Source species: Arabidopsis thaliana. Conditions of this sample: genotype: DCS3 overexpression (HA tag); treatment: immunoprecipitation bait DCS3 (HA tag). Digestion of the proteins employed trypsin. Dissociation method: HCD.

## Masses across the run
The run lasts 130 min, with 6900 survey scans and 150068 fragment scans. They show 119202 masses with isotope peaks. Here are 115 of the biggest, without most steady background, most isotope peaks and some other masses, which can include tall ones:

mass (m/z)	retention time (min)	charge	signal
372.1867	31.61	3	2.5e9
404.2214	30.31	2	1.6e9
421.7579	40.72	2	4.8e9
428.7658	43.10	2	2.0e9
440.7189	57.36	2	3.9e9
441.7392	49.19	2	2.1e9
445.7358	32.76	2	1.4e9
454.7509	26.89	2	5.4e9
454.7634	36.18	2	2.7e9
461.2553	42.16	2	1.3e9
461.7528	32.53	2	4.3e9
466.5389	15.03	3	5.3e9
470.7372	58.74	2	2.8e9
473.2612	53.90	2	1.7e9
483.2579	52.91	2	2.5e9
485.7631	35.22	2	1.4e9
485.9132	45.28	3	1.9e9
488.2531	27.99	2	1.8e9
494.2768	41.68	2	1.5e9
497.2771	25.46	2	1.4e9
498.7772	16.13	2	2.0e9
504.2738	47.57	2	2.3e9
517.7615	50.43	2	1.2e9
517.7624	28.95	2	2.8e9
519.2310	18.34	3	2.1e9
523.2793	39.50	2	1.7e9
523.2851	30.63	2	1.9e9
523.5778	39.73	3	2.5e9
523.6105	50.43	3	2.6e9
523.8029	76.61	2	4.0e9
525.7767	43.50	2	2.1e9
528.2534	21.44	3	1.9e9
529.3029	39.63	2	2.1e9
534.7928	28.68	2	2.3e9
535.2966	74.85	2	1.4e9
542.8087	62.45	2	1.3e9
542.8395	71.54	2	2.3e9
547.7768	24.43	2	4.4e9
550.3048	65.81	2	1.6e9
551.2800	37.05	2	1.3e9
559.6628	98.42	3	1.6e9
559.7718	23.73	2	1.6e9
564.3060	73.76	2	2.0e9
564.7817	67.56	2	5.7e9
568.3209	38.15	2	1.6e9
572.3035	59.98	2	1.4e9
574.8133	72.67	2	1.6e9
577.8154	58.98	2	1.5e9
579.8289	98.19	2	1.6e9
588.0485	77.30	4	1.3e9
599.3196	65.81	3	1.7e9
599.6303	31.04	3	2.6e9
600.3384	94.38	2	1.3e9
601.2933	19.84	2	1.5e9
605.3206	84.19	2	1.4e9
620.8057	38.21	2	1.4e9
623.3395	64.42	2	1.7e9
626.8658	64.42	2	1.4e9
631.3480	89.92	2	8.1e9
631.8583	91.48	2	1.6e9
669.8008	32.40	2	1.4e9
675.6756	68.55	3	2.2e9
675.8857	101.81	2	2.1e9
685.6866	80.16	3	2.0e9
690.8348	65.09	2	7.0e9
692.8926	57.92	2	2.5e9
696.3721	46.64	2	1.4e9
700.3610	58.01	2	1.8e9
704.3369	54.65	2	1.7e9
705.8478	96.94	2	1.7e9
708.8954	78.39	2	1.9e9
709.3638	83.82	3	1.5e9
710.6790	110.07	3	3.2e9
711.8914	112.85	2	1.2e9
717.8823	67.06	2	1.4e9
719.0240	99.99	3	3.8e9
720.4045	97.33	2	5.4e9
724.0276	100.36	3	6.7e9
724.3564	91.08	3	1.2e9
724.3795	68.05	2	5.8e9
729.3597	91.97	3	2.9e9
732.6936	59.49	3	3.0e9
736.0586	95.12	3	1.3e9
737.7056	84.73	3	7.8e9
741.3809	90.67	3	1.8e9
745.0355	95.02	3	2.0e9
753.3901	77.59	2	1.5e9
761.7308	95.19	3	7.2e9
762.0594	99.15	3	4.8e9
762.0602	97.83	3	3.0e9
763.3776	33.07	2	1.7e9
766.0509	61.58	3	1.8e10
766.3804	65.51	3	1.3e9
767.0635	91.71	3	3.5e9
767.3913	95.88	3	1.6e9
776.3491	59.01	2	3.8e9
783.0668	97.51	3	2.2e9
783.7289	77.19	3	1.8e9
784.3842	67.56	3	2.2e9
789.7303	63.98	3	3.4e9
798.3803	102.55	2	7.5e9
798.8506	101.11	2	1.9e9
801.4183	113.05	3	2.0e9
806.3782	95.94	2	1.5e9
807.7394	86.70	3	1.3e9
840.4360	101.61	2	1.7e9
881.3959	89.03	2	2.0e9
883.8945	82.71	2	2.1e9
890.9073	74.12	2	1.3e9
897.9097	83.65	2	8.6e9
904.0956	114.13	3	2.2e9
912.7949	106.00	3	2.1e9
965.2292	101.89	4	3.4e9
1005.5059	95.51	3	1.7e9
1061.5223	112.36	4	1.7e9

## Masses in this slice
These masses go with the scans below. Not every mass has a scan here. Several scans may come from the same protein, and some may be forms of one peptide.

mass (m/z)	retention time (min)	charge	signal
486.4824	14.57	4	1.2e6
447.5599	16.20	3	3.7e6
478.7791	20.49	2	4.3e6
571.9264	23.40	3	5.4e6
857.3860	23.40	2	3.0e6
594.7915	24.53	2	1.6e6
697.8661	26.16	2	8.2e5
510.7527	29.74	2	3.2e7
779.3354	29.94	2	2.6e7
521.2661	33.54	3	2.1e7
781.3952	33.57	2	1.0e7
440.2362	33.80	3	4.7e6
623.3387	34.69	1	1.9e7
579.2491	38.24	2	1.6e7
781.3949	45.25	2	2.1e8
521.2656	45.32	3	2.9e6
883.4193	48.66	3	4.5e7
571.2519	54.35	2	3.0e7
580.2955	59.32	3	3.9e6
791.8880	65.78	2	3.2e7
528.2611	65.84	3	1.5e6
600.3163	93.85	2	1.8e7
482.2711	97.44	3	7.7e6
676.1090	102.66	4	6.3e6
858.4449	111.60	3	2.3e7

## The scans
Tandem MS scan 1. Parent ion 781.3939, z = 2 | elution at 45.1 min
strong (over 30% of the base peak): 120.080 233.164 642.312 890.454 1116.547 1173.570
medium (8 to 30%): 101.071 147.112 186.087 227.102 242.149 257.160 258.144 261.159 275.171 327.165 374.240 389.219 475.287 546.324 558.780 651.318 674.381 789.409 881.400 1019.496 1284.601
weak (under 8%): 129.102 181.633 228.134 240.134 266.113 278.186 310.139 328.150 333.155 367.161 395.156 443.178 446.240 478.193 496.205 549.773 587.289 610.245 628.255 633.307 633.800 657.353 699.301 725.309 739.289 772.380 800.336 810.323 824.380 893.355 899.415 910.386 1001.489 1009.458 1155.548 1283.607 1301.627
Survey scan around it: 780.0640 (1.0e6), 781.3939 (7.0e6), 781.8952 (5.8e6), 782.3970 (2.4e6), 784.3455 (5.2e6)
What each peak is: 147.112 y1, 275.171 y2, 374.240 y3, 475.287 y4, 546.324 y5, 674.381 y6, 789.409 y7, 890.454 y8, 1019.496 y9, 1116.547 y10, 558.780 y10^2+, 1173.570 y11, 587.289 y11^2+, 1301.627 y12, 651.318 y12^2+, 261.159 b2, 389.219 b3, 446.240 b4, 129.102 y1-H2O, 257.160 y2-H2O, 258.144 y2-NH3, 657.353 y6-NH3, 1001.489 y9-H2O, 549.773 y10-H2O^2+, 1283.607 y12-H2O, 1284.601 y12-NH3, 642.312 y12-H2O^2+, 233.164 a2, 186.087 int QG, 227.102 int PE, 228.134 int VQ, 242.149 int LQ, 310.139 int PET-H2O, 328.150 int PET, 443.178 int PETD, 101.071 Imm-Q, 120.080 Imm-F
Matches:
1. FLQGPETDQATVQK	99%
Source protein: Phototropin-2 (PHOT2, P93025)

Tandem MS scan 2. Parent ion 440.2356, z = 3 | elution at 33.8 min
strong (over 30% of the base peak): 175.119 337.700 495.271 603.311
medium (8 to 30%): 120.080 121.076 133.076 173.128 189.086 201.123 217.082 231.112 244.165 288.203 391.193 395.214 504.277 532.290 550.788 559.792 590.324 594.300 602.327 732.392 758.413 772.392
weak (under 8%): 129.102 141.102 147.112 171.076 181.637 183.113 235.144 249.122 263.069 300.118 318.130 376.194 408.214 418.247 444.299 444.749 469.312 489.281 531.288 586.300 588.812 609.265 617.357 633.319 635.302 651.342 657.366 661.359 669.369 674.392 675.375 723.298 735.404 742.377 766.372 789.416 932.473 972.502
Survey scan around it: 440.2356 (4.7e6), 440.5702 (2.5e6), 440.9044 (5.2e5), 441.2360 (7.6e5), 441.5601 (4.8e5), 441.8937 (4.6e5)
What each peak is: 175.119 y1, 444.299 y3, 674.392 y5, 337.700 y5^2+, 789.416 y6, 395.214 y6^2+, 444.749 y7^2+, 495.271 y8^2+, 559.792 y9^2+, 603.311 y10^2+, 201.123 b2, 657.366 y5-NH3, 772.392 y6-NH3, 972.502 y8-NH3, 550.788 y9-H2O^2+, 594.300 y10-H2O^2+, 183.113 b2-H2O, 173.128 a2, 189.086 int SE-CO, 217.082 int SE, 300.118 int SET-H2O, 318.130 int SET
Matches:
1. ISETVDTEIRR	99%
Source protein: J domain-containing protein (At1g21660, A0A178W8I1)

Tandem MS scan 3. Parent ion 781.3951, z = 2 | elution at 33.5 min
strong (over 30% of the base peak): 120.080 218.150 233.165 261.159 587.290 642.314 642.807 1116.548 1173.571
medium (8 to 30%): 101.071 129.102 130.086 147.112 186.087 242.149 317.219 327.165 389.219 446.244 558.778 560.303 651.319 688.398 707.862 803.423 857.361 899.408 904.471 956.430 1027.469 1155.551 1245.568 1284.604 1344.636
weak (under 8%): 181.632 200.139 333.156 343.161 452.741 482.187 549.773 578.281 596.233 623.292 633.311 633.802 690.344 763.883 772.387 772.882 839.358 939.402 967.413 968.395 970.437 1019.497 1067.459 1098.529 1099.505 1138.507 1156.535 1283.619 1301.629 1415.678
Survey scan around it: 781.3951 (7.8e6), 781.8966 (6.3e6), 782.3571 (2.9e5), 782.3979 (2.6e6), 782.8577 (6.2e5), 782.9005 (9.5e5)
What each peak is: 147.112 y1, 218.150 y2, 317.219 y3, 560.303 y5, 688.398 y6, 803.423 y7, 904.471 y8, 452.741 y8^2+, 1019.497 y9, 1173.571 y11, 587.290 y11^2+, 1301.629 y12, 651.319 y12^2+, 707.862 y13^2+, 261.159 b2, 389.219 b3, 446.244 b4, 1245.568 b11, 623.292 b11^2+, 1344.636 b12, 1415.678 b13, 129.102 y1-H2O, 130.086 y1-NH3, 200.139 y2-H2O, 1155.551 y11-H2O, 1156.535 y11-NH3, 578.281 y11-H2O^2+, 1283.619 y12-H2O, 1284.604 y12-NH3, 642.314 y12-H2O^2+, 642.807 y12-NH3^2+, 857.361 b8-NH3, 1098.529 b10-H2O, 1099.505 b10-NH3, 233.165 a2, 772.387 p-H2O^2+, 772.882 p-NH3^2+, 186.087 int QG, 242.149 int LQ, 343.161 int NEV, 101.071 Imm-Q, 120.080 Imm-F
Matches:
1. FLQGPDTDKNEVAK	99%
Source protein: Phototropin-2 (PHOT2, P93025)

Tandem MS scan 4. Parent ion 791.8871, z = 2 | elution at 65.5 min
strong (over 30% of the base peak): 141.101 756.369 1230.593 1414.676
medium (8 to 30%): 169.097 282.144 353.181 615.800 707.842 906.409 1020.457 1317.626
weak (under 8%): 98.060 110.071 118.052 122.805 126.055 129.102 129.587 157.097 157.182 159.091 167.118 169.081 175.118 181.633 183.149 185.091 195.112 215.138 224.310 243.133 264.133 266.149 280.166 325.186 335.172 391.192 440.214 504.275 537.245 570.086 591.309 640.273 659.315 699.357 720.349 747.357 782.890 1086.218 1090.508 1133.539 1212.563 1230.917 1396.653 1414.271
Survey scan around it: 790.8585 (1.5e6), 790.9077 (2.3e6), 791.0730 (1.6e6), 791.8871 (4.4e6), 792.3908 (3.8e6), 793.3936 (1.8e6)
What each peak is: 175.118 y1, 391.192 y3, 504.275 y4, 591.309 y5, 720.349 y6, 906.409 y8, 1020.457 y9, 1133.539 y10, 1230.593 y11, 615.800 y11^2+, 1317.626 y12, 659.315 y12^2+, 1414.676 y13, 707.842 y13^2+, 756.369 y14^2+, 169.097 b2, 266.149 b3, 353.181 b4, 1396.653 y13-H2O, 747.357 y14-H2O^2+, 335.172 b4-H2O, 141.101 a2, 325.186 a4, 157.097 int PS-CO, 167.118 int PP-CO, 185.091 int PS, 195.112 int PP, 264.133 int PPS-H2O, 282.144 int PPS, 440.214 int PLND
Matches:
1. APPSPLNDAESLSER	99%
Source protein: Phototropin-2 (PHOT2, P93025)

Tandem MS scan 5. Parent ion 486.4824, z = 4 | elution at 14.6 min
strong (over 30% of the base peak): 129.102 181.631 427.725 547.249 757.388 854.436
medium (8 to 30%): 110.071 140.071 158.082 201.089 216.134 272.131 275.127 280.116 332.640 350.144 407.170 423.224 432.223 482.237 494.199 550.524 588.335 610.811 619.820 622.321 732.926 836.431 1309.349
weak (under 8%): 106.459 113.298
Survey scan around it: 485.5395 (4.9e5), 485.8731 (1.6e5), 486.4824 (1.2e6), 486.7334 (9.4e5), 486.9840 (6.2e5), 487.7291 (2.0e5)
What each peak is: 432.223 y4, 547.249 y5, 757.388 y7, 854.436 y8, 427.725 y8^2+, 622.321 y12^2+, 129.102 y1-H2O, 836.431 y8-H2O, 350.144 b3-H2O, 407.170 b4-H2O, 494.199 b5-H2O, 216.134 int SK, 423.224 int PPLD, 110.071 Imm-H
Matches:
1. ETHGSTSSSSKPPLDGNNK	90%
Source protein: Phototropin-2 (PHOT2, P93025)

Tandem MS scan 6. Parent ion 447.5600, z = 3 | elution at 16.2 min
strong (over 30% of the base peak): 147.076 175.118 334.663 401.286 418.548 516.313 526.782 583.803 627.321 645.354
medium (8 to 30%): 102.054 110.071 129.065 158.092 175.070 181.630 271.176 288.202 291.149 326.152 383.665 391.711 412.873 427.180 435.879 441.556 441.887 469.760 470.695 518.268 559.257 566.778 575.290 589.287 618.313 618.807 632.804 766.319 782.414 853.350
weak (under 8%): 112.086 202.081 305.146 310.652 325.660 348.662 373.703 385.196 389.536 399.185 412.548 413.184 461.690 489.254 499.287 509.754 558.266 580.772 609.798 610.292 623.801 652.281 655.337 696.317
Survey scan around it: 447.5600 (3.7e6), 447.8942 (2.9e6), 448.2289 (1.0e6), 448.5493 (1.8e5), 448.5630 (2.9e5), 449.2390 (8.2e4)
What each peak is: 175.118 y1, 288.202 y2, 401.286 y3, 516.313 y4, 645.354 y5, 782.414 y6, 391.711 y6^2+, 469.760 y7^2+, 526.782 y8^2+, 583.803 y9^2+, 389.536 y9^3+, 627.321 y10^2+, 418.548 y10^3+, 175.070 b2, 559.257 b5, 696.317 b6, 348.662 b6^2+, 413.184 b7^2+, 470.695 b8^2+, 158.092 y1-NH3, 271.176 y2-NH3, 499.287 y4-NH3, 518.268 y8-NH3^2+, 575.290 y9-NH3^2+, 618.313 y10-H2O^2+, 618.807 y10-NH3^2+, 461.690 b8-H2O^2+, 147.076 a2, 441.556 p-H2O^3+, 441.887 p-NH3^3+, 202.081 int SN, 385.196 int NNR, 102.054 Imm-E, 110.071 Imm-H, 112.086 Imm-R-NH3
Matches:
1. SSNNRHEDLLR	99%
Source protein: Phototropin-2 (PHOT2, P93025)

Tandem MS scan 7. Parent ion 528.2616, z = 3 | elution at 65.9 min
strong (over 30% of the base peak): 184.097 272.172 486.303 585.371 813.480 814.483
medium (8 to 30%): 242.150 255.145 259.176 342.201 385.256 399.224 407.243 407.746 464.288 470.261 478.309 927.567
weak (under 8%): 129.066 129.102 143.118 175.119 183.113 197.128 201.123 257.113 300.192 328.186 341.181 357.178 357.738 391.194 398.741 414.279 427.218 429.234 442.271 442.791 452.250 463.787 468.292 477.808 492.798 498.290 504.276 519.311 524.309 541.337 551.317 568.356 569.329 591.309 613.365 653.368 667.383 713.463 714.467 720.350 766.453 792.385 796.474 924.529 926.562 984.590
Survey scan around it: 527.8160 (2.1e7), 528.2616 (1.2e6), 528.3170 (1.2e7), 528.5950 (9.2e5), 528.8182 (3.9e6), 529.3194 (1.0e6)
The same neutral mass as scan 4, at another charge and at about the same time. Shared peaks include scan 4's y1, y3, y4, y5 and y6.
What each peak is: 175.119 y1, 391.194 y3, 504.276 y4, 591.309 y5, 720.350 y6, 792.385 b8
Matches:
1. APPSPLNDAESLSER	90%
Source protein: Phototropin-2 (PHOT2, P93025)

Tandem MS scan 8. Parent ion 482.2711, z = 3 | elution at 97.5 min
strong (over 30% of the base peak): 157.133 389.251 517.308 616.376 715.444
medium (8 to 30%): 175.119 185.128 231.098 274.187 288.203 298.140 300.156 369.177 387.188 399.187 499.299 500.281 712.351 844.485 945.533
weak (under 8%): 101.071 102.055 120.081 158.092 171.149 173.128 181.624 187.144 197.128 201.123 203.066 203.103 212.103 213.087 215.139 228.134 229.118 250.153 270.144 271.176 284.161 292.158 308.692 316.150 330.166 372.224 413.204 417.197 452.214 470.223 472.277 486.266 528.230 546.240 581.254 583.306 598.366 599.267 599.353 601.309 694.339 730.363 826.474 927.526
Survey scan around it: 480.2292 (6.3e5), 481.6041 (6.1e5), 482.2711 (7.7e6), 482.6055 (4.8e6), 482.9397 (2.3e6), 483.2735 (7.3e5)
What each peak is: 175.119 y1, 288.203 y2, 389.251 y3, 517.308 y4, 616.376 y5, 308.692 y5^2+, 715.444 y6, 844.485 y7, 945.533 y8, 185.128 b2, 300.156 b3, 387.188 b4, 730.363 b7, 158.092 y1-NH3, 271.176 y2-NH3, 372.224 y3-NH3, 499.299 y4-H2O, 250.153 y4-H2O^2+, 598.366 y5-H2O, 599.353 y5-NH3, 826.474 y7-H2O, 927.526 y8-H2O, 369.177 b4-H2O, 583.306 b6-H2O, 712.351 b7-H2O, 157.133 a2, 173.128 int SI-CO, 187.144 int IT-CO, 197.128 int IT-H2O, 201.123 int SI, 203.066 int DS, 203.103 int TE-CO, 213.087 int TE-H2O, 215.139 int IT, 228.134 int VQ, 229.118 int LD, 231.098 int TE, 298.140 int LDS-H2O, 316.150 int LDS, 330.166 int TEV, 417.197 int DSIT, 101.071 Imm-Q, 102.055 Imm-E
Matches:
1. ALDSITEVVQTIR	99%
Source protein: Phototropin-2 (PHOT2, P93025)

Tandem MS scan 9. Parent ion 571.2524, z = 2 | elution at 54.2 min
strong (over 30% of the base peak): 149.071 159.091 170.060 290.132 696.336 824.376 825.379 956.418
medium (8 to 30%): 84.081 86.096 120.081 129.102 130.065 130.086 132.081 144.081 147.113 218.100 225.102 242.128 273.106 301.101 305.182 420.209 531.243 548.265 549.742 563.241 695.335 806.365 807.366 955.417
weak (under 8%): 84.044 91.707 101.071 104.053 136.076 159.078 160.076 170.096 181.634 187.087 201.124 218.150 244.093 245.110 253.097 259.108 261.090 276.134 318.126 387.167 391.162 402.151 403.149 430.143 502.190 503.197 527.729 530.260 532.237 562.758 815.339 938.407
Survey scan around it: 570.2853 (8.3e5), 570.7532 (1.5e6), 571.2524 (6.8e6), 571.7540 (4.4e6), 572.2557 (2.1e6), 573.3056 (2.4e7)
What each peak is: 147.113 y1, 218.150 y2, 305.182 y3, 420.209 y4, 548.265 y5, 695.335 y6, 824.376 y7, 955.417 y8, 318.126 b2, 129.102 y1-H2O, 130.086 y1-NH3, 201.124 y2-NH3, 530.260 y5-H2O, 531.243 y5-NH3, 806.365 y7-H2O, 290.132 a2, 391.162 int FQD, 84.044 Imm-E-H2O, 84.081 Imm-K-NH3, 101.071 Imm-Q, 104.053 Imm-M, 120.081 Imm-F, 159.091 Imm-W
Matches:
1. WMEFQDSAK	99%
Source protein: Phototropin-2 (PHOT2, P93025)

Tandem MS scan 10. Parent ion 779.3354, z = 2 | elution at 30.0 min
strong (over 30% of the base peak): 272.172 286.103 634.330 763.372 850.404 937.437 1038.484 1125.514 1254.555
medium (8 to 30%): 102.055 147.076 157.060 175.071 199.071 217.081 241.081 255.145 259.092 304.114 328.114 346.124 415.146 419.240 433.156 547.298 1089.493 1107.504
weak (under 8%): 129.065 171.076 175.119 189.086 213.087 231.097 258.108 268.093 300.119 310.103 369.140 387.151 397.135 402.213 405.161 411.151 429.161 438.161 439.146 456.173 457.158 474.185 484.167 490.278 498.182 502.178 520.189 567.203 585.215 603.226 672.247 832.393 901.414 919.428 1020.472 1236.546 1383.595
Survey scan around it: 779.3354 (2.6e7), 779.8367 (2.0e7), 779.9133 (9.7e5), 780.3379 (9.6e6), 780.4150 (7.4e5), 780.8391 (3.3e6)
What each peak is: 175.119 y1, 272.172 y2, 419.240 y3, 490.278 y4, 547.298 y5, 634.330 y6, 763.372 y7, 850.404 y8, 937.437 y9, 1038.484 y10, 1125.514 y11, 1254.555 y12, 1383.595 y13, 175.071 b2, 304.114 b3, 433.156 b4, 520.189 b5, 255.145 y2-NH3, 402.213 y3-NH3, 832.393 y8-H2O, 919.428 y9-H2O, 1020.472 y10-H2O, 1107.504 y11-H2O, 1236.546 y12-H2O, 157.060 b2-H2O, 286.103 b3-H2O, 415.146 b4-H2O, 502.178 b5-H2O, 603.226 b6-H2O, 147.076 a2, 405.161 a4, 129.065 int GA, 171.076 int ST-H2O, 189.086 int ST, 199.071 int SE-H2O, 217.081 int SE, 231.097 int EE-CO, 241.081 int EE-H2O, 259.092 int EE, 328.114 int SEE-H2O, 346.124 int SEE, 102.055 Imm-E
Matches:
1. SSEESTSSESGAFPR	99%
Source protein: Phototropin-2 (PHOT2, P93025)

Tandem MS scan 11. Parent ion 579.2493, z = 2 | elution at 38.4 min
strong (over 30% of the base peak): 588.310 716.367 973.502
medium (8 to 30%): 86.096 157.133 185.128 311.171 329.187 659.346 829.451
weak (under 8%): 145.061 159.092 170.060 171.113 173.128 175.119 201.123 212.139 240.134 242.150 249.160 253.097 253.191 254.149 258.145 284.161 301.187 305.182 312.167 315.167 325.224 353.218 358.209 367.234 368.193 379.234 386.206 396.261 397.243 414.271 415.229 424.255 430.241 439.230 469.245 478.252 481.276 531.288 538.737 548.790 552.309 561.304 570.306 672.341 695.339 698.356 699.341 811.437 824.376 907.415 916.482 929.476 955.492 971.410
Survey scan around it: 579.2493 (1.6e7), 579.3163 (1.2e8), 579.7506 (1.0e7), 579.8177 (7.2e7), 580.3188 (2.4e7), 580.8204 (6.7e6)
Relative to scan 9, this peptide measures about 15.99 Da heavier. Shared peaks include that scan's y3, y6 and y7. Shifted by that mass: that scan's y8 to 971.410.
What each peak is: 305.182 y3, 695.339 y6, 824.376 y7, 971.410 y8, 201.123 y2-NH3, 907.415 y8-CH4SO, 159.092 Imm-W
Matches:
1. WM(+15.99)EFQDSAK	90%
Source protein: Phototropin-2 (PHOT2, P93025)
Likely interfering peptide: ALGSIGAGTTPGR, 2+, precursor 579.32. Ions: 175.119 y1, 185.128 b2, 242.150 b3, 430.241 y4, 531.288 y5, 588.310 y6, 659.346 y7, 716.367 y8, 829.451 y9, 916.482 y10, 973.502 y11

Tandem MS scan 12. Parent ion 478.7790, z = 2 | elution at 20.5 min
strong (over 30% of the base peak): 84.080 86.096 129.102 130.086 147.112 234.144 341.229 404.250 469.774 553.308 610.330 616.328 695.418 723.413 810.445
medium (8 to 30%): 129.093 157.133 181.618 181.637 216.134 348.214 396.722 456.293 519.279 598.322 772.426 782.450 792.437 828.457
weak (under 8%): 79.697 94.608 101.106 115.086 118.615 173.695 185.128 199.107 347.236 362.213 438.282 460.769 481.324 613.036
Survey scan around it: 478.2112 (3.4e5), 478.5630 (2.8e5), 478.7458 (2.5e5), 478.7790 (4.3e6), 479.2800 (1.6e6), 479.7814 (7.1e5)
What each peak is: 147.112 y1, 234.144 y2, 404.250 y4, 519.279 y5, 616.328 y6, 772.426 y7, 185.128 b2, 341.229 b3, 438.282 b4, 553.308 b5, 610.330 b6, 723.413 b7, 362.213 b7^2+, 810.445 b8, 129.102 y1-H2O, 130.086 y1-NH3, 216.134 y2-H2O, 598.322 y6-H2O, 792.437 b8-H2O, 396.722 b8-H2O^2+, 157.133 a2, 695.418 a7, 782.450 a8, 469.774 p-H2O^2+, 84.080 Imm-K-NH3, 86.096 Imm-L/I, 101.106 Imm-K
Matches:
1. ALRPN(+0.98)GLSK	99%
Source protein: Phototropin-2 (PHOT2, P93025)

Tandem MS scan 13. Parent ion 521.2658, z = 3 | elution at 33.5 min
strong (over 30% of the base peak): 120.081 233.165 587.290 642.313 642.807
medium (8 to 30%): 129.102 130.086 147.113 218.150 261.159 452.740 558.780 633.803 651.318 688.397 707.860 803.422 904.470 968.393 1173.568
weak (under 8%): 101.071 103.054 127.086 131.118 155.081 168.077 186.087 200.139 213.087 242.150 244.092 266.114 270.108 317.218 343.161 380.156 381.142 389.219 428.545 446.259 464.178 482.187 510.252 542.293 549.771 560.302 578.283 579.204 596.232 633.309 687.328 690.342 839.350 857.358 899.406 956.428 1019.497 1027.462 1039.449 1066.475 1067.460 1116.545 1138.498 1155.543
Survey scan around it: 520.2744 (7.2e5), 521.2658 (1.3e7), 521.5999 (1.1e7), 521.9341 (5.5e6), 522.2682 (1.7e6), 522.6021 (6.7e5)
The same neutral mass as scan 3, at another charge and at about the same time. Shared peaks include that scan's y7, y8, y8^2+, y9, y11, y11^2+, y12^2+ and y13^2+.
What each peak is: 147.113 y1, 218.150 y2, 317.218 y3, 446.259 y4, 560.302 y5, 688.397 y6, 803.422 y7, 904.470 y8, 452.740 y8^2+, 1019.497 y9, 510.252 y9^2+, 1173.568 y11, 587.290 y11^2+, 651.318 y12^2+, 707.860 y13^2+, 261.159 b2, 389.219 b3, 129.102 y1-H2O, 130.086 y1-NH3, 200.139 y2-H2O, 542.293 y5-H2O, 578.283 y11-H2O^2+, 642.313 y12-H2O^2+, 642.807 y12-NH3^2+, 857.358 b8-NH3, 233.165 a2, 127.086 int GP-CO, 155.081 int GP, 186.087 int QG, 213.087 int PD, 242.150 int LQ, 244.092 int NE, 270.108 int GPD, 343.161 int NEV, 101.071 Imm-Q, 120.081 Imm-F
Matches:
1. FLQGPDTDKNEVAK	99%
Source protein: Phototropin-2 (PHOT2, P93025)

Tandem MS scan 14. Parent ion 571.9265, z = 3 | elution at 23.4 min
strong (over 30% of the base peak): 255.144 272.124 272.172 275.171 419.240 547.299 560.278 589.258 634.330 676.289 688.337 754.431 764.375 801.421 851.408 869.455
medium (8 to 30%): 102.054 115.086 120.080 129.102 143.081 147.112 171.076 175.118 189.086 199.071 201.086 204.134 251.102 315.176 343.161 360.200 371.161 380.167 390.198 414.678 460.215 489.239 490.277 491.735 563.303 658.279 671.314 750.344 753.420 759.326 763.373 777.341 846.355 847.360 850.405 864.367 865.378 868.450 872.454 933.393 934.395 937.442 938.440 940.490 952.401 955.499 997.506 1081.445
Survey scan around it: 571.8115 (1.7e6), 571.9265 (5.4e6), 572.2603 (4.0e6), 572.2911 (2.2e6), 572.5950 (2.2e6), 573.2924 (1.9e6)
Compared with scan 10, the neutral mass is about 156.10 Da heavier. Shared peaks include that scan's y2, y3, y4, y5, y6, y7, y8 and y9. Moved by the same mass: scan 10's b3 to 460.215 (b4 here), b4 to 589.258 (b5 here), b5 to 676.289 (b6 here).
What each peak is: 175.118 y1, 272.172 y2, 419.240 y3, 490.277 y4, 547.299 y5, 634.330 y6, 763.373 y7, 850.405 y8, 937.442 y9, 460.215 b4, 589.258 b5, 676.289 b6, 777.341 b7, 864.367 b8, 255.144 y2-NH3, 658.279 b6-H2O, 759.326 b7-H2O, 380.167 b7-H2O^2+, 846.355 b8-H2O, 933.393 b9-H2O, 102.054 Imm-E, 120.080 Imm-F, 847.360 b8-H2O isotope
Matches:
1. RSSEESTSSESGAFPR	99%
Source protein: Phototropin-2 (PHOT2, P93025)

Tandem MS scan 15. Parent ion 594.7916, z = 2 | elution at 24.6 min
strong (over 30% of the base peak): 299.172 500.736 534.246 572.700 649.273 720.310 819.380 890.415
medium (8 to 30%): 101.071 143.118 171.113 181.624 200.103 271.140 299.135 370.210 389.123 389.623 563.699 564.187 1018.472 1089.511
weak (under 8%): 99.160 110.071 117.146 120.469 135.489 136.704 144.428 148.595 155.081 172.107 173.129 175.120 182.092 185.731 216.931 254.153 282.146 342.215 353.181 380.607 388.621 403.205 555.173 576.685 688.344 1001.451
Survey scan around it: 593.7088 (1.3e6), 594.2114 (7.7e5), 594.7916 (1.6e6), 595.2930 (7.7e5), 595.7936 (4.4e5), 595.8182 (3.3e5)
What each peak is: 175.120 y1, 403.205 y3, 534.246 y4, 649.273 y5, 720.310 y6, 819.380 y7, 890.415 y8, 1018.472 y9, 1089.511 y10, 171.113 b2, 299.172 b3, 370.210 b4, 1001.451 y9-NH3, 500.736 y9-H2O^2+, 282.146 b3-NH3, 353.181 b4-NH3, 143.118 a2, 342.215 a4, 172.107 int AQ-CO, 200.103 int AQ, 271.140 int AQA, 101.071 Imm-Q
Matches:
1. VAQAVADMNNR	99%
Source protein: J domain-containing protein (At1g21660, A0A178W8I1)

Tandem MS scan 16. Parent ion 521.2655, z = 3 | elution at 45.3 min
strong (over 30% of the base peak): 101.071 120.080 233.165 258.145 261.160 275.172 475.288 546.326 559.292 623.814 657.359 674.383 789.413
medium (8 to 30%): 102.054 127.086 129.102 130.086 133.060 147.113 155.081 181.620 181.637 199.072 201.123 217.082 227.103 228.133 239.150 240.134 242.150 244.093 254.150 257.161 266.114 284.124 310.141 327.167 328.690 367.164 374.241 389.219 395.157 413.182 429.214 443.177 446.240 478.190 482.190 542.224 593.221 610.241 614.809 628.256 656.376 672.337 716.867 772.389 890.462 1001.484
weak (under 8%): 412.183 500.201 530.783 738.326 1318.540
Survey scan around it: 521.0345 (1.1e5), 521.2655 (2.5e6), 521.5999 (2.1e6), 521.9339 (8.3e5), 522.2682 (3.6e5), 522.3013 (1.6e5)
Same neutral mass as scan 1, at another charge and at about the same time. The peaks in common include scan 1's y1, y2, y3, y4, y5, y6, y7 and y8.
What each peak is: 147.113 y1, 275.172 y2, 374.241 y3, 475.288 y4, 546.326 y5, 674.383 y6, 789.413 y7, 890.462 y8, 261.160 b2, 389.219 b3, 446.240 b4, 672.337 b6, 129.102 y1-H2O, 130.086 y1-NH3, 257.161 y2-H2O, 258.145 y2-NH3, 656.376 y6-H2O, 657.359 y6-NH3, 328.690 y6-H2O^2+, 772.389 y7-NH3, 1001.484 y9-H2O, 429.214 b4-NH3, 233.165 a2, 127.086 int GP-CO, 155.081 int GP, 199.072 int TD-H2O, 201.123 int TV, 217.082 int TD, 227.103 int PE, 228.133 int VQ, 242.150 int LQ, 244.093 int DQ, 266.114 int GPE-H2O, 284.124 int GPE, 412.183 int QGPE, 443.177 int PETD, 101.071 Imm-Q, 102.054 Imm-E, 120.080 Imm-F
Matches:
1. FLQGPETDQATVQK	99%
Source protein: Phototropin-2 (PHOT2, P93025)

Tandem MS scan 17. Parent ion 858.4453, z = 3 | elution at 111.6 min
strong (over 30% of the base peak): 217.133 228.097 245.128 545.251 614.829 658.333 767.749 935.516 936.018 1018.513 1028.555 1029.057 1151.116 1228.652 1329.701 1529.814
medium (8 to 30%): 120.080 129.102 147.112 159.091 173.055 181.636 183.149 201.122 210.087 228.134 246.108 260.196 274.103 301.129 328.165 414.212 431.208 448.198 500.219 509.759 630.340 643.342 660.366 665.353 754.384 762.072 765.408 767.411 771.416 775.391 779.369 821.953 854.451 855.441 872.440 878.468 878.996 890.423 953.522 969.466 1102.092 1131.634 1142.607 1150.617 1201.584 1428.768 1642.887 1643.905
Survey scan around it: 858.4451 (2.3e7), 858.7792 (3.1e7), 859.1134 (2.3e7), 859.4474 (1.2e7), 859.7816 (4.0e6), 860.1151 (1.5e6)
What each peak is: 147.112 y1, 260.196 y2, 660.366 y6, 775.391 y7, 890.423 y8, 1018.513 y9, 509.759 y9^2+, 1228.652 y11, 614.829 y11^2+, 1329.701 y12, 665.353 y12^2+, 1428.768 y13, 1529.814 y14, 765.408 y14^2+, 1642.887 y15, 821.953 y15^2+, 935.516 y17^2+, 1028.555 y18^2+, 1102.092 y19^2+, 1150.617 y20^2+, 767.411 y20^3+, 173.055 b2, 274.103 b3, 129.102 y1-H2O, 643.342 y6-NH3, 246.108 a3, 201.122 int TV, 217.133 int PF-CO, 228.134 int NL, 245.128 int PF, 301.129 int WN, 414.212 int WNL, 431.208 int PFW, 448.198 int FWN, 545.251 int PFWN, 658.333 int PFWNL, 771.416 int PFWNLL, 120.080 Imm-F, 159.091 Imm-W, 767.749 y20^3+ isotope, 936.018 y17^2+ isotope, 1029.057 y18^2+ isotope, 1151.116 y20^2+ isotope
Matches:
1. DGTPFWNLLTVTPIKDDQGNTIK	99%
Source protein: Phototropin-2 (PHOT2, P93025)

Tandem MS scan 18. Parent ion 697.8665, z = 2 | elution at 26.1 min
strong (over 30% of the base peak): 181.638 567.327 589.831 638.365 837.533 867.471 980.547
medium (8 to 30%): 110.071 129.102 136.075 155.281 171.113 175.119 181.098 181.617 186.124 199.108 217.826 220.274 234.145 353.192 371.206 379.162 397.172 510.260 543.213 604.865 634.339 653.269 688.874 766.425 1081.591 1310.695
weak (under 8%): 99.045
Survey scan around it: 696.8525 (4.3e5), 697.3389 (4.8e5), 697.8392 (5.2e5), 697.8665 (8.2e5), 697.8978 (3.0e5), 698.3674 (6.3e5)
What each peak is: 234.145 y2, 371.206 y3, 567.327 y5, 638.365 y6, 766.425 y7, 867.471 y8, 980.547 y9, 1081.591 y10, 589.831 y11^2+, 129.102 y1-H2O, 353.192 y3-H2O, 397.172 b4-H2O, 510.260 b5-H2O, 688.874 p-H2O^2+, 171.113 int PT-CO, 181.098 int PT-H2O, 199.108 int PT, 110.071 Imm-H
Matches:
1. ESPTITQAPVHSK	99%
Source protein: hypothetical protein (AXX17_At1g50880, A0A178WKB3)

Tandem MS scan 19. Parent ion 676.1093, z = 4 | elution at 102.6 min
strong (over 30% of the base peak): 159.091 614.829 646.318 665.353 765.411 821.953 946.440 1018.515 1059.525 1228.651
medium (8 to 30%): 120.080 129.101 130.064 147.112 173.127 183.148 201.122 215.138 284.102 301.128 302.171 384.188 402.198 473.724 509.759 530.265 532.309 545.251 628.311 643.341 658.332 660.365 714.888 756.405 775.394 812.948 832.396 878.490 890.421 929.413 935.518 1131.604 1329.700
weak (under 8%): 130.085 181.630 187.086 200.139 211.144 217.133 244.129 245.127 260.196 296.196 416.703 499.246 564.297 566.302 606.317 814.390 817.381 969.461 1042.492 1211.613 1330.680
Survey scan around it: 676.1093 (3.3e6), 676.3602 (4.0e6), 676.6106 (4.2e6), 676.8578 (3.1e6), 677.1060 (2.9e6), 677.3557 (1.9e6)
Relative to scan 17, the neutral mass is about 128.09 Da heavier. Shared peaks include scan 17's y9^2+, y11, y11^2+, y12, y12^2+, y14^2+, y15^2+ and y17^2+. Moved by the same mass: scan 17's b3 to 402.198 (b4 here).
What each peak is: 147.112 y1, 260.196 y2, 532.309 y5, 660.365 y6, 775.394 y7, 890.421 y8, 1018.515 y9, 509.759 y9^2+, 1131.604 y10, 566.302 y10^2+, 1228.651 y11, 614.829 y11^2+, 1329.700 y12, 665.353 y12^2+, 714.888 y13^2+, 765.411 y14^2+, 821.953 y15^2+, 878.490 y16^2+, 935.518 y17^2+, 244.129 b2, 402.198 b4, 499.246 b5, 646.318 b6, 832.396 b7, 416.703 b7^2+, 946.440 b8, 473.724 b8^2+, 1059.525 b9, 530.265 b9^2+, 129.101 y1-H2O, 130.085 y1-NH3, 643.341 y6-NH3, 606.317 y11-NH3^2+, 756.405 y14-H2O^2+, 812.948 y15-H2O^2+, 384.188 b4-H2O, 628.311 b6-H2O, 814.390 b7-H2O, 929.413 b8-NH3, 1042.492 b9-NH3, 173.127 int TV-CO, 183.148 int PI-CO, 201.122 int TV, 211.144 int PI, 215.138 int LT, 217.133 int PF-CO, 245.127 int PF, 301.128 int WN, 302.171 int TVT, 545.251 int PFWN, 658.332 int PFWNL, 120.080 Imm-F, 159.091 Imm-W
Matches:
1. KDGTPFWNLLTVTPIKDDQGNTIK	99%
Source protein: Phototropin-2 (PHOT2, P93025)

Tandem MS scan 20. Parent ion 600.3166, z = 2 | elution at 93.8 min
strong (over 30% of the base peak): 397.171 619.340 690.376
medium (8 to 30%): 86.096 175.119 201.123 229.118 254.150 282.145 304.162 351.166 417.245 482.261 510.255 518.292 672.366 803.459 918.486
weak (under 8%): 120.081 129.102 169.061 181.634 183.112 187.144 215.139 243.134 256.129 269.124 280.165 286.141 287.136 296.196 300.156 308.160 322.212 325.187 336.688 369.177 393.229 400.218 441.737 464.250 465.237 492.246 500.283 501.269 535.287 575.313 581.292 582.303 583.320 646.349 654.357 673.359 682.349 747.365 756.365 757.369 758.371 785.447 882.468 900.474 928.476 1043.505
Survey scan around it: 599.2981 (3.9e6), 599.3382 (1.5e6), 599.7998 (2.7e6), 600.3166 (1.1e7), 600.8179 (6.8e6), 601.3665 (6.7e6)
What each peak is: 175.119 y1, 304.162 y2, 417.245 y3, 518.292 y4, 619.340 y5, 690.376 y6, 803.459 y7, 918.486 y8, 169.061 b2, 282.145 b3, 397.171 b4, 510.255 b5, 581.292 b6, 287.136 y2-NH3, 400.218 y3-NH3, 500.283 y4-H2O, 501.269 y4-NH3, 672.366 y6-H2O, 336.688 y6-H2O^2+, 785.447 y7-H2O, 393.229 y7-H2O^2+, 900.474 y8-H2O, 492.246 b5-H2O, 254.150 a3, 369.177 a4, 482.261 a5, 187.144 int TL-CO, 201.123 int ID-CO, 215.139 int TL, 229.118 int ID, 243.134 int LE, 286.141 int GID, 300.156 int DLA, 86.096 Imm-L/I
Matches:
1. (-17.03)-QGIDLATTLER	99%
Source protein: Phototropin-2 (PHOT2, P93025)

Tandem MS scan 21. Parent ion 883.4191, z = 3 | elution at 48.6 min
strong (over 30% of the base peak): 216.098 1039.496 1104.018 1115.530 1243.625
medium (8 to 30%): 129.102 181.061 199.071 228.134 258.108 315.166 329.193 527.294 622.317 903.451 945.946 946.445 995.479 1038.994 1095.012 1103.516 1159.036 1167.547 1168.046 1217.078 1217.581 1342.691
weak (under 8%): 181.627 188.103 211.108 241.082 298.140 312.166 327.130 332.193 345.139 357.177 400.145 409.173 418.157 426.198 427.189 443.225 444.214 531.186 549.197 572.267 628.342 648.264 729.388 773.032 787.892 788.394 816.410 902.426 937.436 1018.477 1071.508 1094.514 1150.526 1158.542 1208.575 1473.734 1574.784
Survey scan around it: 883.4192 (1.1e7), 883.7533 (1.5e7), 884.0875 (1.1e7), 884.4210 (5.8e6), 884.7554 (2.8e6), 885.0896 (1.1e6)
What each peak is: 329.193 y3, 527.294 y5, 628.342 y6, 729.388 y7, 903.451 y9, 1018.477 y10, 1115.530 y11, 1243.625 y12, 622.317 y12^2+, 1342.691 y13, 1473.734 y14, 1574.784 y15, 787.892 y15^2+, 902.426 y17^2+, 945.946 y18^2+, 995.479 y19^2+, 1038.994 y20^2+, 1103.516 y21^2+, 1167.547 y22^2+, 1217.078 y23^2+, 216.098 b2, 315.166 b3, 443.225 b4, 572.267 b5, 312.166 y3-NH3, 937.436 y18-NH3^2+, 1094.514 y21-H2O^2+, 1095.012 y21-NH3^2+, 1158.542 y22-H2O^2+, 1159.036 y22-NH3^2+, 1208.575 y23-NH3^2+, 199.071 b2-NH3, 298.140 b3-NH3, 426.198 b4-NH3, 188.103 a2, 228.134 int QV, 258.108 int QE, 327.130 int QES-H2O, 345.139 int QES, 357.177 int VQE, 418.157 int SNDT, 788.394 y15^2+ isotope, 946.445 y18^2+ isotope, 1039.496 y20^2+ isotope, 1104.018 y21^2+ isotope, 1168.046 y22^2+ isotope, 1217.581 y23^2+ isotope
Matches:
1. SQVQESVSNDTMVKPDSSTTPTPGR	99%
Source protein: Phototropin-2 (PHOT2, P93025)

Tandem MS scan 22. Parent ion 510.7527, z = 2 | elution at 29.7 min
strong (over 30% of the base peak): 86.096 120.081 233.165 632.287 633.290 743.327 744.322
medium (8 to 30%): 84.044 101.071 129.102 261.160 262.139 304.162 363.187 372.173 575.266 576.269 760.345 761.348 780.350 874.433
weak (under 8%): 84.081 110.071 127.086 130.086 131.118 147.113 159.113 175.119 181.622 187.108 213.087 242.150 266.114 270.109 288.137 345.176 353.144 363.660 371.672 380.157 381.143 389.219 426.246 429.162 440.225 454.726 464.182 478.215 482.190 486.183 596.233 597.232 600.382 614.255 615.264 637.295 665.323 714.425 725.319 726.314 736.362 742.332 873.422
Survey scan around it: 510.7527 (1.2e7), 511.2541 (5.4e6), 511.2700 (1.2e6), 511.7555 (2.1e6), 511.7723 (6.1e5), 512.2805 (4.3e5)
Relative to scan 13, the neutral mass is about 541.28 Da lighter. Recurring here: that scan's b2, b3 and y1. Moved by the same mass: scan 13's y7 to 262.139 (y2 here), y8 to 363.187 (y3 here), y9 to 478.215 (y4 here), y11 to 632.287 (y6 here).
What each peak is: 147.113 y1, 262.139 y2, 363.187 y3, 478.215 y4, 575.266 y5, 288.137 y5^2+, 632.287 y6, 760.345 y7, 873.422 y8, 261.160 b2, 389.219 b3, 129.102 y1-H2O, 130.086 y1-NH3, 345.176 y3-H2O, 615.264 y6-NH3, 743.327 y7-NH3, 371.672 y7-H2O^2+, 742.332 b7-NH3, 233.165 a2, 213.087 int PD, 242.150 int LQ, 270.109 int GPD, 429.162 int PDTD, 84.044 Imm-Q-NH3, 84.081 Imm-K-NH3, 86.096 Imm-L/I, 101.071 Imm-Q, 120.081 Imm-F
Matches:
1. FLQGPDTDK	99%
Source protein: Phototropin-2 (PHOT2, P93025)

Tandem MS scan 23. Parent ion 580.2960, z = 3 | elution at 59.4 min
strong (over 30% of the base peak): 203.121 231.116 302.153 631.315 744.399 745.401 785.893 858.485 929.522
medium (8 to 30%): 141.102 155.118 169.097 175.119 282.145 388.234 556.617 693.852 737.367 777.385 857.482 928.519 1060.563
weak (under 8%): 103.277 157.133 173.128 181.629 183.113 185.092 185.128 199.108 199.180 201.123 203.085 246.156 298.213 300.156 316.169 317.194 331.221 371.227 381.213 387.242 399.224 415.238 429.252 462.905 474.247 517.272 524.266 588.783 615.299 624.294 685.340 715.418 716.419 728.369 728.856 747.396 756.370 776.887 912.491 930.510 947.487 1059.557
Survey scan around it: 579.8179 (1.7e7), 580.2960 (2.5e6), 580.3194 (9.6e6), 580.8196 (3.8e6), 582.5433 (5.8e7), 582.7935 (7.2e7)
Against scan 4, this peptide measures about 156.11 Da heavier. Shared peaks include that scan's b2 and y1. Moved by the same mass, divided by the ion's charge: scan 4's y11^2+ to 693.852 (y12^2+ here), y12^2+ to 737.367 (y13^2+ here), y13^2+ to 785.893 (y14^2+ here).
What each peak is: 175.119 y1, 331.221 y2, 947.487 y8, 474.247 y8^2+, 588.783 y10^2+, 693.852 y12^2+, 737.367 y13^2+, 785.893 y14^2+, 524.266 y14^3+, 556.617 y15^3+, 169.097 b2, 685.340 y12-NH3^2+, 728.856 y13-NH3^2+, 776.887 y14-H2O^2+, 777.385 y14-NH3^2+, 141.102 a2, 282.145 int PPS, 624.294 int PSPLND
Matches:
1. APPSPLNDAESLSERR	99%
Source protein: Phototropin-2 (PHOT2, P93025)

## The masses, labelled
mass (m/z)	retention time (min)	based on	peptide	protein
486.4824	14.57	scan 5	ETHGSTSSSSKPPLDGNNK	PHOT2
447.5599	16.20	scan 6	SSNNRHEDLLR	PHOT2
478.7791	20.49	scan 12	ALRPN(+0.98)GLSK	PHOT2
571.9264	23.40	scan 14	RSSEESTSSESGAFPR	PHOT2
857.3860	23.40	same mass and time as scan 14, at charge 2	RSSEESTSSESGAFPR	PHOT2
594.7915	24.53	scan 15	VAQAVADMNNR	J domain-containing protein (A0A178W8I1)
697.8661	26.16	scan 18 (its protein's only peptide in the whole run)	ESPTITQAPVHSK	hypothetical protein (A0A178WKB3) (rests on one peptide)
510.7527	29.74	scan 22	FLQGPDTDK	PHOT2
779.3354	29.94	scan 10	SSEESTSSESGAFPR	PHOT2
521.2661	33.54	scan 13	FLQGPDTDKNEVAK	PHOT2
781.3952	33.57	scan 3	FLQGPDTDKNEVAK	PHOT2
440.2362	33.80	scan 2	ISETVDTEIRR	J domain-containing protein (A0A178W8I1)
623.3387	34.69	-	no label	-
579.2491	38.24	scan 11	WM(+15.99)EFQDSAK	PHOT2
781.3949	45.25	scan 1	FLQGPETDQATVQK	PHOT2
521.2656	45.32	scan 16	FLQGPETDQATVQK	PHOT2
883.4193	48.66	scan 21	SQVQESVSNDTMVKPDSSTTPTPGR	PHOT2
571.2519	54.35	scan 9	WMEFQDSAK	PHOT2
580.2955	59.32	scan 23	APPSPLNDAESLSERR	PHOT2
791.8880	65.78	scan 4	APPSPLNDAESLSER	PHOT2
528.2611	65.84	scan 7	APPSPLNDAESLSER	PHOT2
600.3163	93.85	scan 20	(-17.03)-QGIDLATTLER	PHOT2
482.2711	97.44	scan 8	ALDSITEVVQTIR	PHOT2
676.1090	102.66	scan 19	KDGTPFWNLLTVTPIKDDQGNTIK	PHOT2
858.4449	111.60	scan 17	DGTPFWNLLTVTPIKDDQGNTIK	PHOT2

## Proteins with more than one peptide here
- Scans 1, 3, 4, 5, 6, 7, 8, 9, 10, 11, 12, 13, 14, 16, 17, 19, 20, 21, 22 and 23: 16 peptides of Phototropin-2 (PHOT2, P93025). These scans cover residues 6-21, 33-51, 57-65, 104-119, 172-185, 205-228, 247-255, 268-280, 284-308, 336-346, 376-386 and 428-441 of its 915 residues.
- Scans 2 and 15: 2 peptides of J domain-containing protein (At1g21660, A0A178W8I1). These scans cover residues 400-410 and 424-434 of its 523 residues.